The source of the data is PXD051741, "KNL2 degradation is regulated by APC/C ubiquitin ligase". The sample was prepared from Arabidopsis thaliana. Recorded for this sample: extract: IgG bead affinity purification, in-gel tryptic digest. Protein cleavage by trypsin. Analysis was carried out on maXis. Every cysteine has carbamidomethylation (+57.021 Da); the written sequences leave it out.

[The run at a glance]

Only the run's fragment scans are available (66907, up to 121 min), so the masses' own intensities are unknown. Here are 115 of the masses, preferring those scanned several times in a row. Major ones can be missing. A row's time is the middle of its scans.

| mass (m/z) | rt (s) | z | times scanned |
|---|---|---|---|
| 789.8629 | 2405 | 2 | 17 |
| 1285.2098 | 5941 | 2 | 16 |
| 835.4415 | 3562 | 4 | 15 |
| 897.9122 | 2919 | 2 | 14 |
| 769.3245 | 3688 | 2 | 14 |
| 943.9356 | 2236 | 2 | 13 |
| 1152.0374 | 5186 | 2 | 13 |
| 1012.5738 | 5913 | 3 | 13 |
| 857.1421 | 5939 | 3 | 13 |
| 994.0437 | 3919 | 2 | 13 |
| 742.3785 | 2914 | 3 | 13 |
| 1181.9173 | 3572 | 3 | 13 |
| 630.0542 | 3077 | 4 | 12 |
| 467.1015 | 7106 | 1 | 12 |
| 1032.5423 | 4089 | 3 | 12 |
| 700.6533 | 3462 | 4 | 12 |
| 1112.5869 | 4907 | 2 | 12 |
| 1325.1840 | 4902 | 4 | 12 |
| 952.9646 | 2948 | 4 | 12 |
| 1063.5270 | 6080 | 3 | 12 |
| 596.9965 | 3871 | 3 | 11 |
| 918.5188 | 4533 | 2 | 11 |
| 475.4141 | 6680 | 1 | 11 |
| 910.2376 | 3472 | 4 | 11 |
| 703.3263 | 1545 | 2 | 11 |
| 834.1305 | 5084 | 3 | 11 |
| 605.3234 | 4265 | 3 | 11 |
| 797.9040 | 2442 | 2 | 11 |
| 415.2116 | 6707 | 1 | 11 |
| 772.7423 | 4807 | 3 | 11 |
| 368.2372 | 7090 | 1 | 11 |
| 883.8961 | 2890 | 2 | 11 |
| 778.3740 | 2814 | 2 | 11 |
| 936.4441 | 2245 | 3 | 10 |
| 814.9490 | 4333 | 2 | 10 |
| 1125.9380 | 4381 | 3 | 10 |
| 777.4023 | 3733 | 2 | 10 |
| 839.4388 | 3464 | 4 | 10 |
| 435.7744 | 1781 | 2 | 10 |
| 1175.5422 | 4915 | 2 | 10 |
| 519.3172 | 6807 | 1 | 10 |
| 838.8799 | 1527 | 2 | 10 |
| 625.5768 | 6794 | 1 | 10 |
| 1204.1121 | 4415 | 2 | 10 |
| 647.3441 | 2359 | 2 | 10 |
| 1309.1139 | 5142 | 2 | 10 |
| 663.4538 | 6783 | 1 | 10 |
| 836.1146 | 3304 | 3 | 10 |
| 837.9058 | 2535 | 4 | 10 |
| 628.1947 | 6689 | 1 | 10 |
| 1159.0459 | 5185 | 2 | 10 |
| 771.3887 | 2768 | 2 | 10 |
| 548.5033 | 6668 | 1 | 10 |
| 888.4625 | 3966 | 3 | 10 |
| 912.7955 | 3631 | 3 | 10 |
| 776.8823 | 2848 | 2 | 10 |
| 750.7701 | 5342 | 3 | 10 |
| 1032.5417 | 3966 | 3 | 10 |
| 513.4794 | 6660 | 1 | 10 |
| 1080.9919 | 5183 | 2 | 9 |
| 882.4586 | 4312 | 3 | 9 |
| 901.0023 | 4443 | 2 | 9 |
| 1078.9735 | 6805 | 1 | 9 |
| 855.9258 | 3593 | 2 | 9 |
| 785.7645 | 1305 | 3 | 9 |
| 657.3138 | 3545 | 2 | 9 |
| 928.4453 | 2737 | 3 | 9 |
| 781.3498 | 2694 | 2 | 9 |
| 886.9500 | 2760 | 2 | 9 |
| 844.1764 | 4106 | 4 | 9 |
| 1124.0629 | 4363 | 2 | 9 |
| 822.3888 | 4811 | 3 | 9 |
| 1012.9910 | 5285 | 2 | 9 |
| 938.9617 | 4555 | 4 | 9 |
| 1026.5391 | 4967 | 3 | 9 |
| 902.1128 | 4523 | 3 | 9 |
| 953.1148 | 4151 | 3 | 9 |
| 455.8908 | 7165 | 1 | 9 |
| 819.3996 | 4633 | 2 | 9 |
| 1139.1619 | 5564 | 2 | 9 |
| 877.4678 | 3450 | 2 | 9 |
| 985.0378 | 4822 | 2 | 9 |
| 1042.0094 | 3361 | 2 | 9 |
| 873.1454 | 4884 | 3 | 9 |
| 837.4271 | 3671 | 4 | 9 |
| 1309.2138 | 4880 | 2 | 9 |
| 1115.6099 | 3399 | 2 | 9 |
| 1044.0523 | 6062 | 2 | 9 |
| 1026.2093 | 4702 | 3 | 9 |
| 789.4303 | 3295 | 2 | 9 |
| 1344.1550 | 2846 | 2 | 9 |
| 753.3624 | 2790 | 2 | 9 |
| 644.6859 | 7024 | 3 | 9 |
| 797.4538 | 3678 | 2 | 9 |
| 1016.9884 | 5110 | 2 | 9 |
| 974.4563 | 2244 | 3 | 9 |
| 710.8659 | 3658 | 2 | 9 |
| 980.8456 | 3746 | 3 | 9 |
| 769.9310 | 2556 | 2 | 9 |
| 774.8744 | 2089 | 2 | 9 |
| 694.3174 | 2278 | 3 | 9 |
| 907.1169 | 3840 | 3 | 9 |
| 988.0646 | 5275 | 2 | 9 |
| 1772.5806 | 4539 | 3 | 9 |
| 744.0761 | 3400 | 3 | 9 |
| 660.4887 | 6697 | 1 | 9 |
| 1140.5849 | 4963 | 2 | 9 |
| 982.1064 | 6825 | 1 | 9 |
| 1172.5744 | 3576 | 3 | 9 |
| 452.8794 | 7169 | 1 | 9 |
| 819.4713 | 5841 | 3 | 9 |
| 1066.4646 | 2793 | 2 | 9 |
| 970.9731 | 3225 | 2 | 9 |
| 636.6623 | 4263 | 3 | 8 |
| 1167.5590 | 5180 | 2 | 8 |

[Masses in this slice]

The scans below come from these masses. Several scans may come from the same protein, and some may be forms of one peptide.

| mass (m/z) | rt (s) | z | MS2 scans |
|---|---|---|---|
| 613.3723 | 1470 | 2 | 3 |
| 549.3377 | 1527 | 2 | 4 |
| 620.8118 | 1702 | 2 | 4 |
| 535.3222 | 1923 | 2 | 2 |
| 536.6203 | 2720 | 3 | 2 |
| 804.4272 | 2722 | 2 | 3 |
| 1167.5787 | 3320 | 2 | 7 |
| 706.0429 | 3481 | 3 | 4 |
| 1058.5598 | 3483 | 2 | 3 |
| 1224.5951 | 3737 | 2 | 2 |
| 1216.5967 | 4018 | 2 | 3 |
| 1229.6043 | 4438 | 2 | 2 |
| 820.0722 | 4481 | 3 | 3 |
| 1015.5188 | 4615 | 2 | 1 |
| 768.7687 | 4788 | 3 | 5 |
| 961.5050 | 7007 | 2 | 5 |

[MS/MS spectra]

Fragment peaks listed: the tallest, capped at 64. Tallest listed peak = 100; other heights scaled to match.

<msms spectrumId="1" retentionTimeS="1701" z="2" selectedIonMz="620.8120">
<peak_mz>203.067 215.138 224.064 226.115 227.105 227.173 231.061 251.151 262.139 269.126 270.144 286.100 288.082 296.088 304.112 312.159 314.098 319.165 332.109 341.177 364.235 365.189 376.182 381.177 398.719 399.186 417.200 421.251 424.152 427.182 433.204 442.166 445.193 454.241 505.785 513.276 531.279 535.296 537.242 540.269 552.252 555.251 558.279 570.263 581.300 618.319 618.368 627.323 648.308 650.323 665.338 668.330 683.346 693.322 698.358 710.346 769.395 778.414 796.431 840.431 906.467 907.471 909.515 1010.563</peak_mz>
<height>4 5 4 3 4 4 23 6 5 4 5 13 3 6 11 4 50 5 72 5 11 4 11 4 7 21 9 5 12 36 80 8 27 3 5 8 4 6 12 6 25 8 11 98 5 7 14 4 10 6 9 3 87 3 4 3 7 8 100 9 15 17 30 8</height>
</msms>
Suggested sequence: DDTIILHGGGDK (99%)
What each peak is:
203.07: a(2)
215.14: int. TI
227.17: int. II
231.06: b(2)
251.15: int. LH
262.14: y(2)
304.11: a(3)
314.10: b(3)-H2O
332.11: b(3)
364.24: int. ILH
376.18: y(4)
398.72: y(8)(2+)
417.20: a(4)
427.18: b(4)-H2O
433.20: y(5)
445.19: b(4)
505.79: y(10)(2+)
540.27: b(5)-H2O
552.25: y(6)-H2O
558.28: b(5)
570.26: y(6)
665.34: y(7)-H2O
683.35: y(7)
778.41: y(8)-H2O
796.43: y(8)
909.52: y(9)
1010.56: y(10)

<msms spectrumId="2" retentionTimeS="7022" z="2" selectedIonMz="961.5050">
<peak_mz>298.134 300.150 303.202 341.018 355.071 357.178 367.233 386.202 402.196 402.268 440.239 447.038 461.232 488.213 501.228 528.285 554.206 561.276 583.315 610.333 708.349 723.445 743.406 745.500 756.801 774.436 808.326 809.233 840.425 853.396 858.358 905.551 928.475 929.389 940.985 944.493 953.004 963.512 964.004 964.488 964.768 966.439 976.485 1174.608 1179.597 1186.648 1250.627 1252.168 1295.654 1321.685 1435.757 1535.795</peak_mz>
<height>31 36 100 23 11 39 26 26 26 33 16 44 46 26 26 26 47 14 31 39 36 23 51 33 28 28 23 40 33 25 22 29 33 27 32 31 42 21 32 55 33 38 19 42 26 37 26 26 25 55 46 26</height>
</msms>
Suggested sequence: APAFTIAANAGYDGSLVVGK (90%)
What each peak is:
303.20: y(3)
402.27: y(4)
583.32: b(6)-H2O
743.41: b(8)
774.44: y(8)
840.43: b(9)-NH3
928.48: b(10)
953.00: p-NH3(2+)
1179.60: y(12)
1250.63: y(13)
1321.69: y(14)
1535.80: y(16)

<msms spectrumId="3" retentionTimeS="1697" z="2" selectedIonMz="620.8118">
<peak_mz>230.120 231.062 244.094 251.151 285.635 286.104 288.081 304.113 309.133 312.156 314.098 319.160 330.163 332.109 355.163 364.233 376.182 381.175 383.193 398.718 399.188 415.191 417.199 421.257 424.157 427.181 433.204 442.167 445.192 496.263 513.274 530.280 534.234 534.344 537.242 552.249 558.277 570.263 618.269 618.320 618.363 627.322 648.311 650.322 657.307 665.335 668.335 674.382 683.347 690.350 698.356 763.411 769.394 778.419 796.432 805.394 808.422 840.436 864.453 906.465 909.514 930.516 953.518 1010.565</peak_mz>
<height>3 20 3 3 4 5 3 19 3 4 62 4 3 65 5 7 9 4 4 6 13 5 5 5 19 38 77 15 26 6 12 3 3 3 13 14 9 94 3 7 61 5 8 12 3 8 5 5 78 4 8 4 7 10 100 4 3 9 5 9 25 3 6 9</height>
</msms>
Same precursor as scan 1 and at about the same time. Shared peaks include that scan's y(4), y(5), y(6), y(7), y(8), y(8)(2+), y(9) and y(10).
Suggested sequence: DDTIILHGGGDK (99%)
What each peak is:
231.06: b(2)
251.15: int. LH
285.64: y(6)(2+)
304.11: a(3)
309.13: int. HGGG
312.16: int. DTI-H2O
314.10: b(3)-H2O
319.16: y(3)
330.16: int. DTI
332.11: b(3)
364.23: int. ILH
376.18: y(4)
398.72: y(8)(2+)
415.19: y(5)-H2O
417.20: a(4)
421.26: int. ILHG
427.18: b(4)-H2O
433.20: y(5)
445.19: b(4)
530.28: a(5)
552.25: y(6)-H2O
558.28: b(5)
570.26: y(6)
665.34: y(7)-H2O
683.35: y(7)
778.42: y(8)-H2O
796.43: y(8)
808.42: b(7)
909.51: y(9)
1010.57: y(10)

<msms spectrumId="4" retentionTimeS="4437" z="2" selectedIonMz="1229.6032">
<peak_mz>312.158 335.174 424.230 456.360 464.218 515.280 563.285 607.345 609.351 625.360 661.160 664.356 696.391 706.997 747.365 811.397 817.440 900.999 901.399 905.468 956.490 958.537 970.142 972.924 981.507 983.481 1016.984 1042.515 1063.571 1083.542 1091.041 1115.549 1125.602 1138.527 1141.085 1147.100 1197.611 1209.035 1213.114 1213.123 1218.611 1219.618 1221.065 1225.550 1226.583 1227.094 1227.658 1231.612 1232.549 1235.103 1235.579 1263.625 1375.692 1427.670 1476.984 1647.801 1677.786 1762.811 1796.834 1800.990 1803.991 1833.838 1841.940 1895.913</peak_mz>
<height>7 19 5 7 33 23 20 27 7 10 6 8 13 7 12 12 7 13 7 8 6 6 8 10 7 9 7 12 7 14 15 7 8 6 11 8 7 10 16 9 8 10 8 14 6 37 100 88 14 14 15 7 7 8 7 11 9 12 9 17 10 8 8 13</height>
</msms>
Suggested sequence: (+26.02)-EGVITVADGNTLDNELEVVEGMK (35%)
What each peak is:
312.16: b(3)
335.17: y(3)
464.22: y(4)
563.29: y(5)
607.35: b(6)-H2O
625.36: b(6)
696.39: b(7)
1083.54: b(11)
1375.69: y(12)
1647.80: y(15)
1762.81: y(16)
1796.83: b(17)
1833.84: y(17)
1895.91: b(18)

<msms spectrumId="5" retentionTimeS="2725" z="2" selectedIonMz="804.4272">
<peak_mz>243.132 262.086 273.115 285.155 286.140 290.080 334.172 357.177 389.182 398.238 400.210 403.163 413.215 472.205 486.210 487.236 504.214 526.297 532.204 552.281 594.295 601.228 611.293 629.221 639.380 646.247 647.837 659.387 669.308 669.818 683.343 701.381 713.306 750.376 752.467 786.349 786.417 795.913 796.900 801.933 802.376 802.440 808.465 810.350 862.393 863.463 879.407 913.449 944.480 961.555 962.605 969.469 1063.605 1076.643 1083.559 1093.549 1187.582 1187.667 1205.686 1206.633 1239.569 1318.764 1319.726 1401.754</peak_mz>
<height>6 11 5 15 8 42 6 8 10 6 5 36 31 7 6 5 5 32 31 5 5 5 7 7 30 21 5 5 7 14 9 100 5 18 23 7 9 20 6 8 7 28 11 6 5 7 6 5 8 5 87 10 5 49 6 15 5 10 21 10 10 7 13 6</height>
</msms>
Suggested sequence: CELENPIILIHEK (99%)
What each peak is:
243.13: int. EL
262.09: a(2)
290.08: b(2)
357.18: int. LEN
403.16: b(3)
413.22: y(3)
504.21: a(4)
526.30: y(4)
532.20: b(4)
629.22: b(5)-NH3
639.38: y(5)
646.25: b(5)
752.47: y(6)
795.91: p-NH3(2+)
962.61: y(8)
969.47: b(8)
1076.64: y(9)
1187.67: y(10)-H2O
1205.69: y(10)
1318.76: y(11)

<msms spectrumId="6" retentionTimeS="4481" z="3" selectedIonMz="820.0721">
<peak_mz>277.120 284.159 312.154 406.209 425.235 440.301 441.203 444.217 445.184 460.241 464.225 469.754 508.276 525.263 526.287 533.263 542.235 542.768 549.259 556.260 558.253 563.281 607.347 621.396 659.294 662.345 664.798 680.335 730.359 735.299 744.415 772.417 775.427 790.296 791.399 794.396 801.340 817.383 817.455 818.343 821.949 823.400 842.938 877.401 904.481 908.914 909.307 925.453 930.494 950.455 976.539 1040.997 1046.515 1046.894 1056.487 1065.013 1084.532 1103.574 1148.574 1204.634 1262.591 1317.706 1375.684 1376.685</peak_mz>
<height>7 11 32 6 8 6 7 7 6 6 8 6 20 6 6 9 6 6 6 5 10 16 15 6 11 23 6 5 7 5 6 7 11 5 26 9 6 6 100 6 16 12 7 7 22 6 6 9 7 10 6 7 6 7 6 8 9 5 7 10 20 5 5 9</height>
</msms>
Suggested sequence: (+26.02)-EGVITVADGNTLDNELEVVEGMK (40%)
What each peak is:
284.16: a(3)
312.15: b(3)
425.24: b(4)
464.23: y(4)
508.28: b(5)-H2O
526.29: b(5)
563.28: y(5)
607.35: b(6)-H2O
662.35: y(6)
730.36: y(13)-NH3(2+)
791.40: y(7)
904.48: y(8)
908.91: y(17)-NH3(2+)
1065.01: y(20)-H2O(2+)
1262.59: y(11)
1375.68: y(12)
1376.69: y(12) M+1

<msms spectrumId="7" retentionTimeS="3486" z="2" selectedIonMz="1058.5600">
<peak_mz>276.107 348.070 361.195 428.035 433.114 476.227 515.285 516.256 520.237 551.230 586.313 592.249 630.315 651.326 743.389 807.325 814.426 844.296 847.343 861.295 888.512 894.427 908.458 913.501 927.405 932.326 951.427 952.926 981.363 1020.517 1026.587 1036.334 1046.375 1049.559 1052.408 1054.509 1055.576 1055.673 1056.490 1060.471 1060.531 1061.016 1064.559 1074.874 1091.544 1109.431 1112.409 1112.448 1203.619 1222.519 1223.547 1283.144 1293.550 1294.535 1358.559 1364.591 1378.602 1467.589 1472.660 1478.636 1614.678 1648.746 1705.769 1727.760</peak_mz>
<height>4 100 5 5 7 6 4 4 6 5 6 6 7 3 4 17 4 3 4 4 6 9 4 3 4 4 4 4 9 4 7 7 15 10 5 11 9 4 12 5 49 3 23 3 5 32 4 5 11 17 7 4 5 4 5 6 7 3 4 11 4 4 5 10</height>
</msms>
Suggested sequence: KASLDDLAVLTGAEVISEER (90%)
What each peak is:
515.29: b(5)
520.24: y(4)
630.32: b(6)
743.39: b(7)
814.43: b(8)
913.50: b(9)
1026.59: b(10)
1049.56: p-H2O(2+)
1203.62: y(11)

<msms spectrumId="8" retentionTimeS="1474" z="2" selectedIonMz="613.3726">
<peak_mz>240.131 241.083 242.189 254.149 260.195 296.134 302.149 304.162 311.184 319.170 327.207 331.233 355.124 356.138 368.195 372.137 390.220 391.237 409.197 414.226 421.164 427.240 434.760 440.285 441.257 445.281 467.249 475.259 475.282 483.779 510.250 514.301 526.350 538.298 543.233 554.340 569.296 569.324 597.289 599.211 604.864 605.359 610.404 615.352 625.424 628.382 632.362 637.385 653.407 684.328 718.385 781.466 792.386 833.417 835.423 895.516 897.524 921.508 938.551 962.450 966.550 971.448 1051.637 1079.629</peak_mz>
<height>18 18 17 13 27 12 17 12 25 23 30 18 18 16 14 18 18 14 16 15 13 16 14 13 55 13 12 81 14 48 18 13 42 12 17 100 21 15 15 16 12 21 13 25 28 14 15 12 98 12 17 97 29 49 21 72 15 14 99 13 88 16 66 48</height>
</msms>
Suggested sequence: RGVQIVQNALK (99%)
What each peak is:
260.20: y(2)
327.21: b(6)(2+)
331.23: y(3)
391.24: b(7)(2+)
440.29: int. VQIV
441.26: b(4)
445.28: y(4)
475.26: b(9)-NH3(2+)
483.78: b(9)(2+)
554.34: b(5)
604.86: p-NH3(2+)
653.41: b(6)
781.47: b(7)
895.52: b(8)
938.55: a(9)
966.55: b(9)
1051.64: a(10)
1079.63: b(10)

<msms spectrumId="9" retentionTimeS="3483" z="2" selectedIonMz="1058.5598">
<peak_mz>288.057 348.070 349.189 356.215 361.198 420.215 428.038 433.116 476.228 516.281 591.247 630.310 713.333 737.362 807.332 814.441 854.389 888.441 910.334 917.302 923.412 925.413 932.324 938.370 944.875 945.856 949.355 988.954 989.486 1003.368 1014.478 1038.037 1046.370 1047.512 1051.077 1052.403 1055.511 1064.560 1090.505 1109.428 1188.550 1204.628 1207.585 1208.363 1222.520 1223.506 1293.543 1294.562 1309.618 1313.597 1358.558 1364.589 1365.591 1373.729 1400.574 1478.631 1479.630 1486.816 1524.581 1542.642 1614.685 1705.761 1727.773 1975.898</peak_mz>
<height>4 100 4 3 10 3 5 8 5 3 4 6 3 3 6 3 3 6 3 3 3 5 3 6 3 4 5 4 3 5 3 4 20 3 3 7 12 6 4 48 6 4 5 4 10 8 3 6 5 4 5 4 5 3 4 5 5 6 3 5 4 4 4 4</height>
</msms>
Suggested sequence: KASLDDLAVLTGAEVISEER (60%)
What each peak is:
630.31: b(6)
814.44: b(8)
989.49: y(9)
1373.73: y(13)
1486.82: y(14)

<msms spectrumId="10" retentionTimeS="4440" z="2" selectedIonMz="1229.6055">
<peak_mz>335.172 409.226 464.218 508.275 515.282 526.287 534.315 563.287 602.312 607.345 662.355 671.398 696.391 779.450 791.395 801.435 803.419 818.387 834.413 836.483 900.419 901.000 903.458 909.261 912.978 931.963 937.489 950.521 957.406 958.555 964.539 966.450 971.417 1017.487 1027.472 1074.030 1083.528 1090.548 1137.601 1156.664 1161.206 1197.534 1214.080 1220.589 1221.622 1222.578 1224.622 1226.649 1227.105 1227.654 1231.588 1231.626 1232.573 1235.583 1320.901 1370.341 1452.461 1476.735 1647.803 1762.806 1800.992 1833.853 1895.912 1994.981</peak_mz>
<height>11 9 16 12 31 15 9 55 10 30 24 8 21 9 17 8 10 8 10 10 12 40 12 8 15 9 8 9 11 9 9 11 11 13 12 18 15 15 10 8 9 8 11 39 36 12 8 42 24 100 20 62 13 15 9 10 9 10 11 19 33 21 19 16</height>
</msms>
Suggested sequence: (+26.02)-EGVITVADGNTLDNELEVVEGMK (75%)
What each peak is:
335.17: y(3)
464.22: y(4)
508.28: b(5)-H2O
526.29: b(5)
563.29: y(5)
607.35: b(6)-H2O
662.36: y(6)
696.39: b(7)
791.40: y(7)
1017.49: y(19)(2+)
1074.03: y(20)(2+)
1083.53: b(11)
1220.59: p-H2O(2+)
1476.74: y(13)
1647.80: y(15)
1762.81: y(16)
1833.85: y(17)
1895.91: b(18)
1994.98: b(19)

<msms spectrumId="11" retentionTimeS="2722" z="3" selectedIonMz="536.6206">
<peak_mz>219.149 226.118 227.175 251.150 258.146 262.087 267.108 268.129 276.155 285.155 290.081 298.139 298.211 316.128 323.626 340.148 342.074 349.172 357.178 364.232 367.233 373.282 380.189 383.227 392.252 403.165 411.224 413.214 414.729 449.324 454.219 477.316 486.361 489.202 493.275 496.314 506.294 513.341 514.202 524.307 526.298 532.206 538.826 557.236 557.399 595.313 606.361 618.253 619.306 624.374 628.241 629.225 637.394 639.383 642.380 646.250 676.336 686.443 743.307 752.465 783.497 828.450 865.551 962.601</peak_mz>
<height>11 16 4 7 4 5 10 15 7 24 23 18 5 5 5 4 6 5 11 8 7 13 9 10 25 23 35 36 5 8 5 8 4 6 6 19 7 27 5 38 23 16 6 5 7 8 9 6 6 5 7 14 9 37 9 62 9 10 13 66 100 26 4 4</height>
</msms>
The same neutral mass as scan 5, in a different charge state and at about the same time. Recurring here: that scan's b(3), b(4), b(5), y(3), y(4), y(5), y(6) and y(8).
Suggested sequence: CELENPIILIHEK (99%)
What each peak is:
258.15: y(2)-H2O
262.09: a(2)
276.16: y(2)
290.08: b(2)
357.18: int. LEN
364.23: int. LIH
380.19: int. IHE
403.17: b(3)
413.21: y(3)
477.32: int. ILIH
493.28: int. LIHE
514.20: b(4)-H2O
526.30: y(4)
532.21: b(4)
538.83: y(9)(2+)
618.25: a(5)
628.24: b(5)-H2O
629.23: b(5)-NH3
639.38: y(5)
646.25: b(5)
743.31: b(6)
752.47: y(6)
865.55: y(7)
962.60: y(8)

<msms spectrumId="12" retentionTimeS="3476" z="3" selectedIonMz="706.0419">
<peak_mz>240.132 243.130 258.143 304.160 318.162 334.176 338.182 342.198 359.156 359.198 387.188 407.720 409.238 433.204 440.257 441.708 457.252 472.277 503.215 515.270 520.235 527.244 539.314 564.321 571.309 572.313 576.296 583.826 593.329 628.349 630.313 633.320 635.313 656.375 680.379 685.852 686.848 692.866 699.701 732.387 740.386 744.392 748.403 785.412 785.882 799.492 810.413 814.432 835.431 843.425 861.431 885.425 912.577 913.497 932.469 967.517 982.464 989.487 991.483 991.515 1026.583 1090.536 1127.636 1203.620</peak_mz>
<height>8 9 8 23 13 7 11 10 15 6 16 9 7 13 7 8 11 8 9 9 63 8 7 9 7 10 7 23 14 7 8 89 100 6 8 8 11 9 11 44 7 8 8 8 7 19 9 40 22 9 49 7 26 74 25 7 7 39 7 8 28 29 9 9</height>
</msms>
Same neutral mass as scan 7, in a different charge state and at about the same time. The peaks in common include that scan's b(6), b(8), b(9), b(10), y(4) and y(11).
Suggested sequence: KASLDDLAVLTGAEVISEER (99%)
What each peak is:
258.14: b(5)(2+)
304.16: y(2)
359.16: int. TGAE
387.19: int. ASLD
407.72: b(8)(2+)
433.20: y(3)
457.25: b(9)(2+)
503.22: y(4)-NH3
520.24: y(4)
564.32: b(11)(2+)
583.83: b(12)-H2O(2+)
628.35: b(13)(2+)
630.31: b(6)
633.32: y(5)
692.87: b(14)(2+)
732.39: y(6)
814.43: b(8)
843.43: y(7)-H2O
861.43: y(7)
913.50: b(9)
932.47: y(8)
989.49: y(9)
1026.58: b(10)
1090.54: y(10)
1127.64: b(11)
1203.62: y(11)

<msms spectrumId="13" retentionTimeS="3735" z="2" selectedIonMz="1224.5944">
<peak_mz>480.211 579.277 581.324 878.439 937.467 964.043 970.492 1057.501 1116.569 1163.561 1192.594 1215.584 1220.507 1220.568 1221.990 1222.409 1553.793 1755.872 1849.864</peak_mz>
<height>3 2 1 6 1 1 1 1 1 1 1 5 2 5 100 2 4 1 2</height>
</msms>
Suggested sequence: EGVITVADGNTLDNELEVVEGM(+15.99)K (60%)
What each peak is:
480.21: y(4)
579.28: y(5)
581.32: b(6)-H2O
1057.50: b(11)
1163.56: y(10)
1192.59: p-CH4SO(2+)
1215.58: p-H2O(2+)
1849.86: y(17)

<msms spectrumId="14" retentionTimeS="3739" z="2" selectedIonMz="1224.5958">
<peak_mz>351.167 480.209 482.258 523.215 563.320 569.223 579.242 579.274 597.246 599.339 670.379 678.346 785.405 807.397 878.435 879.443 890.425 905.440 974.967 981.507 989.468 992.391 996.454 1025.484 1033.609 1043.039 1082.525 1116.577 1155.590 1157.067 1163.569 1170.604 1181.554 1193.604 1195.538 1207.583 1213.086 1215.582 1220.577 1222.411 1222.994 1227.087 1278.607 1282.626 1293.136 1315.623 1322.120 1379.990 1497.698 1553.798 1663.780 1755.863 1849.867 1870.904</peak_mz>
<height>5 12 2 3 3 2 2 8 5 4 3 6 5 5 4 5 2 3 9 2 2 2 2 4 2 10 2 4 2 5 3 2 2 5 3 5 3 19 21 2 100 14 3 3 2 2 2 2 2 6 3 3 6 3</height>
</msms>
Suggested sequence: EGVITVADGNTLDNELEVVEGM(+15.99)K (99%)
What each peak is:
351.17: y(3)
480.21: y(4)
482.26: b(5)-H2O
579.27: y(5)
599.34: b(6)
670.38: b(7)
678.35: y(6)
785.41: b(8)
807.40: y(7)
974.97: y(18)(2+)
1025.48: y(19)(2+)
1163.57: y(10)
1170.60: b(12)
1215.58: p-H2O(2+)
1278.61: y(11)
1663.78: y(15)
1849.87: y(17)

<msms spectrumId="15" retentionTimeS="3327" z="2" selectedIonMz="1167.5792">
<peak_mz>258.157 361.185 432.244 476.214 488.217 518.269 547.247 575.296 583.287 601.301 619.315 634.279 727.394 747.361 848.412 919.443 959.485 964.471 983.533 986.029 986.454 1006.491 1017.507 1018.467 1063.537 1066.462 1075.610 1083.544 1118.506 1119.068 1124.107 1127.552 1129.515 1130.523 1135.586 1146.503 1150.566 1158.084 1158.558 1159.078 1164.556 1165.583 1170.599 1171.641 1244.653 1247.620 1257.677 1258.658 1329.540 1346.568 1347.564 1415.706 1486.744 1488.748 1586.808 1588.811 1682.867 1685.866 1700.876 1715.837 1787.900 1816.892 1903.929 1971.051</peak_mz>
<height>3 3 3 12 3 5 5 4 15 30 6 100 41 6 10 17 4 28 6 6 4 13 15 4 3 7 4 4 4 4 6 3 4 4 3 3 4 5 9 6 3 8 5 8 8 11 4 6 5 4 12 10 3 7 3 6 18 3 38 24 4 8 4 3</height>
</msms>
Suggested sequence: AVM(+15.99)ISTPEEITQVATISAN(+0.98)GER (98%)
What each peak is:
361.19: y(3)
476.21: y(4)
518.27: b(5)
547.25: y(5)
601.30: b(6)-H2O
619.32: b(6)
634.28: y(6)
747.36: y(7)
848.41: y(8)
919.44: y(9)
1158.56: p-H2O(2+)
1159.08: p-NH3(2+)
1247.62: y(12)
1415.71: b(13)
1486.74: b(14)
1682.87: b(16)-H2O
1700.88: b(16)
1715.84: y(16)
1787.90: b(17)
1816.89: y(17)
1903.93: y(18)

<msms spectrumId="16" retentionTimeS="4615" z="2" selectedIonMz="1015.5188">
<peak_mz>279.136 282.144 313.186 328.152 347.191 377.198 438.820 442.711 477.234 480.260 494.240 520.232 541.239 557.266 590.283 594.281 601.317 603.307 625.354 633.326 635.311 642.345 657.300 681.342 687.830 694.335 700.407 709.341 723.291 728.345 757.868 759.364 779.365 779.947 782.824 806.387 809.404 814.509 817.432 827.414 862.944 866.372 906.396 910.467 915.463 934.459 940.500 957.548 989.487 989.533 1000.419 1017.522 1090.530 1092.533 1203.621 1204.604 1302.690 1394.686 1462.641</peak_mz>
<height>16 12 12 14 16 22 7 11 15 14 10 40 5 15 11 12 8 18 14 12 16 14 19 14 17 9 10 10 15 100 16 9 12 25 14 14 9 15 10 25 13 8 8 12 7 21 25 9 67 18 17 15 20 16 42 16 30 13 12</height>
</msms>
Suggested sequence: (+42.01)-ASLDDLAVLTGAEVISEER (30%)
What each peak is:
520.23: y(4)
633.33: y(5)
657.30: b(6)
728.35: b(7)
809.40: b(8)-H2O
827.41: b(8)
915.46: y(17)(2+)
940.50: b(9)
989.49: y(9)
1090.53: y(10)
1203.62: y(11)
1302.69: y(12)

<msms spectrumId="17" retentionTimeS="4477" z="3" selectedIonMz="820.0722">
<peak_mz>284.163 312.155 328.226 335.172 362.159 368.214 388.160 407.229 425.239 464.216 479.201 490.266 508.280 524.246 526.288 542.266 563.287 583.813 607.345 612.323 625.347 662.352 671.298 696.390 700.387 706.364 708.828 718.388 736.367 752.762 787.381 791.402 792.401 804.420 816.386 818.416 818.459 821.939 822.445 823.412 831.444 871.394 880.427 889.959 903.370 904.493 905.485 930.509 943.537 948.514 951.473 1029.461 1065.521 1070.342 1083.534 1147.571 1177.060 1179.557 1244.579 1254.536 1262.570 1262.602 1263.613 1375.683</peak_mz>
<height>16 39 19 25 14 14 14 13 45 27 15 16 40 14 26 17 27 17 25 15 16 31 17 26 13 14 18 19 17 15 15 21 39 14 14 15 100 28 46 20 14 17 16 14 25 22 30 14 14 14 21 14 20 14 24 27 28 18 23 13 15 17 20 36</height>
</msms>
Suggested sequence: (+26.02)-EGVITVADGNTLDNELEVVEGMK (85%)
What each peak is:
284.16: a(3)
312.16: b(3)
335.17: y(3)
407.23: b(4)-H2O
425.24: b(4)
464.22: y(4)
508.28: b(5)-H2O
526.29: b(5)
563.29: y(5)
607.35: b(6)-H2O
625.35: b(6)
662.35: y(6)
696.39: b(7)
787.38: y(14)-NH3(2+)
791.40: y(7)
904.49: y(8)
1065.52: b(11)-H2O
1083.53: b(11)
1147.57: y(10)
1244.58: y(11)-H2O
1262.60: y(11)
1263.61: y(11) M+1
1375.68: y(12)

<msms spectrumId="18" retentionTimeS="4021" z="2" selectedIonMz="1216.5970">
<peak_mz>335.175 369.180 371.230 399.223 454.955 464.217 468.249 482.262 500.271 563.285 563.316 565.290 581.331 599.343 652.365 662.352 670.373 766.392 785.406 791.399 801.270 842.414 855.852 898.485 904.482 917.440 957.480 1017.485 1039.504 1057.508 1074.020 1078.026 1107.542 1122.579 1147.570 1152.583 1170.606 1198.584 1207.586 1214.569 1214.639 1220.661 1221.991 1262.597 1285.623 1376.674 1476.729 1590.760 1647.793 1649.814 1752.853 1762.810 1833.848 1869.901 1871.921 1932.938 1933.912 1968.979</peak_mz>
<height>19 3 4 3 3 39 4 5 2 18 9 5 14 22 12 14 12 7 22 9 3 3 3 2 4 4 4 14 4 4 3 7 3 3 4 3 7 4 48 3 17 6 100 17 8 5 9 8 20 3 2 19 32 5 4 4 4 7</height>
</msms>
Compared with scan 14, this peptide measures about 16.00 Da lighter. Recurring here: that scan's b(6), b(7), b(8) and b(12). Moved by the same mass: that scan's y(3) to 335.18, y(4) to 464.22, y(5) to 563.29, y(6) to 662.35, y(7) to 791.40.
Suggested sequence: EGVITVADGNTLDNELEVVEGMK (99%)
What each peak is:
335.18: y(3)
371.23: a(4)
399.22: b(4)
464.22: y(4)
482.26: b(5)-H2O
500.27: b(5)
563.29: y(5)
581.33: b(6)-H2O
599.34: b(6)
652.37: b(7)-H2O
662.35: y(6)
670.37: b(7)
785.41: b(8)
791.40: y(7)
842.41: b(9)
904.48: y(8)
917.44: y(17)(2+)
1017.49: y(19)(2+)
1039.50: b(11)-H2O
1057.51: b(11)
1074.02: y(20)(2+)
1147.57: y(10)
1152.58: b(12)-H2O
1170.61: b(12)
1207.59: p-H2O(2+)
1262.60: y(11)
1285.62: b(13)
1476.73: y(13)
1590.76: y(14)
1647.79: y(15)
1752.85: b(17)-H2O
1762.81: y(16)
1833.85: y(17)
1869.90: b(18)
1932.94: y(18)
1968.98: b(19)

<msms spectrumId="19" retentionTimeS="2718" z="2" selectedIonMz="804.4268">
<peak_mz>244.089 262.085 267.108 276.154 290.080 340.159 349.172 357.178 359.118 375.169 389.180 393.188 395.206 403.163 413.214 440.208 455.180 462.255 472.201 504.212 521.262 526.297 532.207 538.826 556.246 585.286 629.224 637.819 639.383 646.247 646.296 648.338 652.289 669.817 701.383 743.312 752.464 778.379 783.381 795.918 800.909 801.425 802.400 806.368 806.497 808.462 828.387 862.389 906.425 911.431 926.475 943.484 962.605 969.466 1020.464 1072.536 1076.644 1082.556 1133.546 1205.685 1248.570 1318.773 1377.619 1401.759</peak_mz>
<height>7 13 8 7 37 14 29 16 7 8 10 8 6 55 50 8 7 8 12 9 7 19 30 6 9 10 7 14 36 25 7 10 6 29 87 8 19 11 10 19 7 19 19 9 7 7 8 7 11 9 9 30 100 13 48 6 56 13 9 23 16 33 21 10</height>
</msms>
Same precursor as scan 5 and at about the same time. Recurring here: scan 5's y(3), y(4), y(5), y(6), y(8), y(9), y(10) and y(11).
Suggested sequence: CELENPIILIHEK (99%)
What each peak is:
262.09: a(2)
267.11: int. HE
276.15: y(2)
290.08: b(2)
375.17: a(3)
395.21: y(3)-H2O
403.16: b(3)
413.21: y(3)
504.21: a(4)
526.30: y(4)
532.21: b(4)
538.83: y(9)(2+)
629.22: b(5)-NH3
639.38: y(5)
646.25: b(5)
743.31: b(6)
752.46: y(6)
795.92: p-NH3(2+)
962.61: y(8)
969.47: b(8)
1076.64: y(9)
1082.56: b(9)
1205.69: y(10)
1318.77: y(11)
Further peaks fit a co-eluting peptide: LNEDINEEWISDK/2 at m/z 802.88, with y(3) 349.17, b(3) 357.18, y(4) 462.26, b(4) 472.20, b(5) 585.29, y(5) 648.34, y(8) 1020.46, y(9) 1133.55, y(10) 1248.57, y(11) 1377.62

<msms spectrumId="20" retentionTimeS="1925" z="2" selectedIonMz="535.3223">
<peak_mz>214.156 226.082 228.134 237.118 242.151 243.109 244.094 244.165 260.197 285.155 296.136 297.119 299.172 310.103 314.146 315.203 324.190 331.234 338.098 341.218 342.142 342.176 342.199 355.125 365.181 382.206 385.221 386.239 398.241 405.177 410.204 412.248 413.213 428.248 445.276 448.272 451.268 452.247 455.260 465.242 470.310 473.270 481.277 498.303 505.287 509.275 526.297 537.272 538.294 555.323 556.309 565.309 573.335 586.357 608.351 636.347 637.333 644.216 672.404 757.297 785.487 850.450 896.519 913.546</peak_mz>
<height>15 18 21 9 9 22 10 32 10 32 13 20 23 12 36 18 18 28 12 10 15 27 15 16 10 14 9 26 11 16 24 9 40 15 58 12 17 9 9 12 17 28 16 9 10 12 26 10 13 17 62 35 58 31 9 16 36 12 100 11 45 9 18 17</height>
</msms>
Compared with scan 8, this peptide measures about 156.10 Da lighter. Shared peaks include that scan's y(2), y(3) and y(4). Moved by the same mass: scan 8's b(4) to 285.16 (b(3) here), b(5) to 398.24 (b(4) here).
Suggested sequence: GVQIVQNALK (99%)
What each peak is:
260.20: y(2)
285.16: b(3)
299.17: int. NAL
314.15: int. QNA
331.23: y(3)
341.22: int. VQI
342.18: int. VQN
398.24: b(4)
413.21: int. VQNA
428.25: y(4)-NH3
445.28: y(4)
455.26: int. IVQN
556.31: y(5)-NH3
573.34: y(5)
672.40: y(6)
785.49: y(7)
896.52: y(8)-NH3
913.55: y(8)
Further peaks fit a co-eluting peptide: ENELLSAAPK/2 at m/z 536.29, with b(2) 244.09, y(2) 244.17, y(3) 315.20, y(4) 386.24, y(5) 473.27, y(6) 586.36

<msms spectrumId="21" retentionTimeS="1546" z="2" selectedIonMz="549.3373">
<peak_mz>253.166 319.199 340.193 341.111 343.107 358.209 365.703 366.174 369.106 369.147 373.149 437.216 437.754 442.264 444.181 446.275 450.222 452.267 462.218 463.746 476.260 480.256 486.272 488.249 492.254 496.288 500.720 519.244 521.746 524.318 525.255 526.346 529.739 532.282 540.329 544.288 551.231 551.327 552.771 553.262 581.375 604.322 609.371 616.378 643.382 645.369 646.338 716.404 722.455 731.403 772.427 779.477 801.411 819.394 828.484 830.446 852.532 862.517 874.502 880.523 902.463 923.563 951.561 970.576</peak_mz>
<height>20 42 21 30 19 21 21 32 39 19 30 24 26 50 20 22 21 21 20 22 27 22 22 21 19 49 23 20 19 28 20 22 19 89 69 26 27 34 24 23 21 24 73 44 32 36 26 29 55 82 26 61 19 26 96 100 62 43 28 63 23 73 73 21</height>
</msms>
Suggested sequence: IRPELLGTAK (99%)
What each peak is:
253.17: b(2)-NH3
319.20: y(3)
358.21: y(4)-H2O
496.29: b(4)
540.33: p-H2O(2+)
581.38: a(5)
609.37: b(5)
722.46: b(6)
779.48: b(7)
828.48: y(8)
852.53: a(8)
862.52: b(8)-H2O
880.52: b(8)
923.56: a(9)
951.56: b(9)

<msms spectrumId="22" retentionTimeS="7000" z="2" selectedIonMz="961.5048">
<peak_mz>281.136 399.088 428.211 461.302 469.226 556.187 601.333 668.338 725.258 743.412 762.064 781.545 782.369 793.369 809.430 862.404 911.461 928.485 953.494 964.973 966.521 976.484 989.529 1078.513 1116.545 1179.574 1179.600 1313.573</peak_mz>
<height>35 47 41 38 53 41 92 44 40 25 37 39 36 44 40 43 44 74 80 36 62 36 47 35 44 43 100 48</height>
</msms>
The same precursor as scan 2 and at about the same time. Recurring here: scan 2's b(8), b(10) and y(12).
Suggested sequence: APAFTIAANAGYDGSLVVGK (60%)
What each peak is:
601.33: b(6)
743.41: b(8)
911.46: b(10)-NH3
928.49: b(10)
1179.60: y(12)

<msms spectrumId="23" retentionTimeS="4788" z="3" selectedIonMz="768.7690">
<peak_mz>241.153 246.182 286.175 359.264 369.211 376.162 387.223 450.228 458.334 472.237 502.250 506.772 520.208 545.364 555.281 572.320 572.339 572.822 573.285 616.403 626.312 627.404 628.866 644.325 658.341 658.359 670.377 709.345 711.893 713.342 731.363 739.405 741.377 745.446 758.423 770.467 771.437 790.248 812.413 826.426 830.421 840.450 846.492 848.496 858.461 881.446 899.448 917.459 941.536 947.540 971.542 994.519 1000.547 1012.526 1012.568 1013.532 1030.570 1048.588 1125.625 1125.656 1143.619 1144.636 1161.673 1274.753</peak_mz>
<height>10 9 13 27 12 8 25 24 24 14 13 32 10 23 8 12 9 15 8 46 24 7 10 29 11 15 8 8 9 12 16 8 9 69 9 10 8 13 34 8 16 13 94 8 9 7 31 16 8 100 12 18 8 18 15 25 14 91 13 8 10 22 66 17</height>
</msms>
Suggested sequence: TALTDAASVSLLLTTTEASVLVK (99%)
What each peak is:
246.18: y(2)
286.18: b(3)
359.26: y(3)
369.21: b(4)-H2O
387.22: b(4)
458.33: y(4)
502.25: b(5)
545.36: y(5)
555.28: b(6)-H2O
572.34: y(11)-H2O(2+)
572.82: y(11)-NH3(2+)
573.29: b(6)
616.40: y(6)
626.31: b(7)-H2O
644.33: b(7)
713.34: b(8)-H2O
731.36: b(8)
745.45: y(7)
812.41: b(9)-H2O
830.42: b(9)
846.49: y(8)
899.45: b(10)-H2O
917.46: b(10)
947.54: y(9)
1012.53: b(11)-H2O
1030.57: y(10)-H2O
1048.59: y(10)
1125.63: b(12)-H2O
1143.62: b(12)
1144.64: y(11)-NH3
1161.67: y(11)
1274.75: y(12)

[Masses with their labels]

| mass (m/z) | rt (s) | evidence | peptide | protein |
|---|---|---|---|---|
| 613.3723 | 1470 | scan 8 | RGVQIVQNALK | At3g13860 |
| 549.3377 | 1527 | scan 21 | IRPELLGTAK | At3g13860 |
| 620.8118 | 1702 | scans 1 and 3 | DDTIILHGGGDK | At3g13860 |
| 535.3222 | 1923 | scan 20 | GVQIVQNALK | At3g13860 |
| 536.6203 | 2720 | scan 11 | CELENPIILIHEK | At3g13860 |
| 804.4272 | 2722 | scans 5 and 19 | CELENPIILIHEK | At3g13860 |
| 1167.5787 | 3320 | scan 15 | AVM(+15.99)ISTPEEITQVATISAN(+0.98)GER | At3g13860 |
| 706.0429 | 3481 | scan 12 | KASLDDLAVLTGAEVISEER | At3g13860 |
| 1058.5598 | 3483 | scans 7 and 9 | KASLDDLAVLTGAEVISEER | At3g13860 |
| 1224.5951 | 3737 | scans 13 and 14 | EGVITVADGNTLDNELEVVEGM(+15.99)K | At3g13860 |
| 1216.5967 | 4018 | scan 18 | EGVITVADGNTLDNELEVVEGMK | At3g13860 |
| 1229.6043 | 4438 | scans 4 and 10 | (+26.02)-EGVITVADGNTLDNELEVVEGMK (uncertain) | At3g13860, if the peptide is right |
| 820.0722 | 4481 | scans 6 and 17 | (+26.02)-EGVITVADGNTLDNELEVVEGMK | At3g13860 |
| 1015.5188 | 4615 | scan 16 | (+42.01)-ASLDDLAVLTGAEVISEER (only a guess) | At3g13860, if the peptide is right |
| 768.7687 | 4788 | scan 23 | TALTDAASVSLLLTTTEASVLVK | At3g13860 |
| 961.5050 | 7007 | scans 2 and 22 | APAFTIAANAGYDGSLVVGK | At3g13860 |

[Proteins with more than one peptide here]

- Scans 1, 2, 3, 5, 7, 8, 11, 12, 14, 15, 17, 18, 19, 20, 21 and 23: 10 peptides of Chaperonin CPN60-like 2, mitochondrial (At3g13860, Q93ZM7). These scans cover residues 165-186, 202-224, 243-255, 316-335, 342-351, 358-369, 468-498 and 533-555 of its 572 residues. Scans 4, 6, 9, 10, 13, 16 and 22 may belong here too.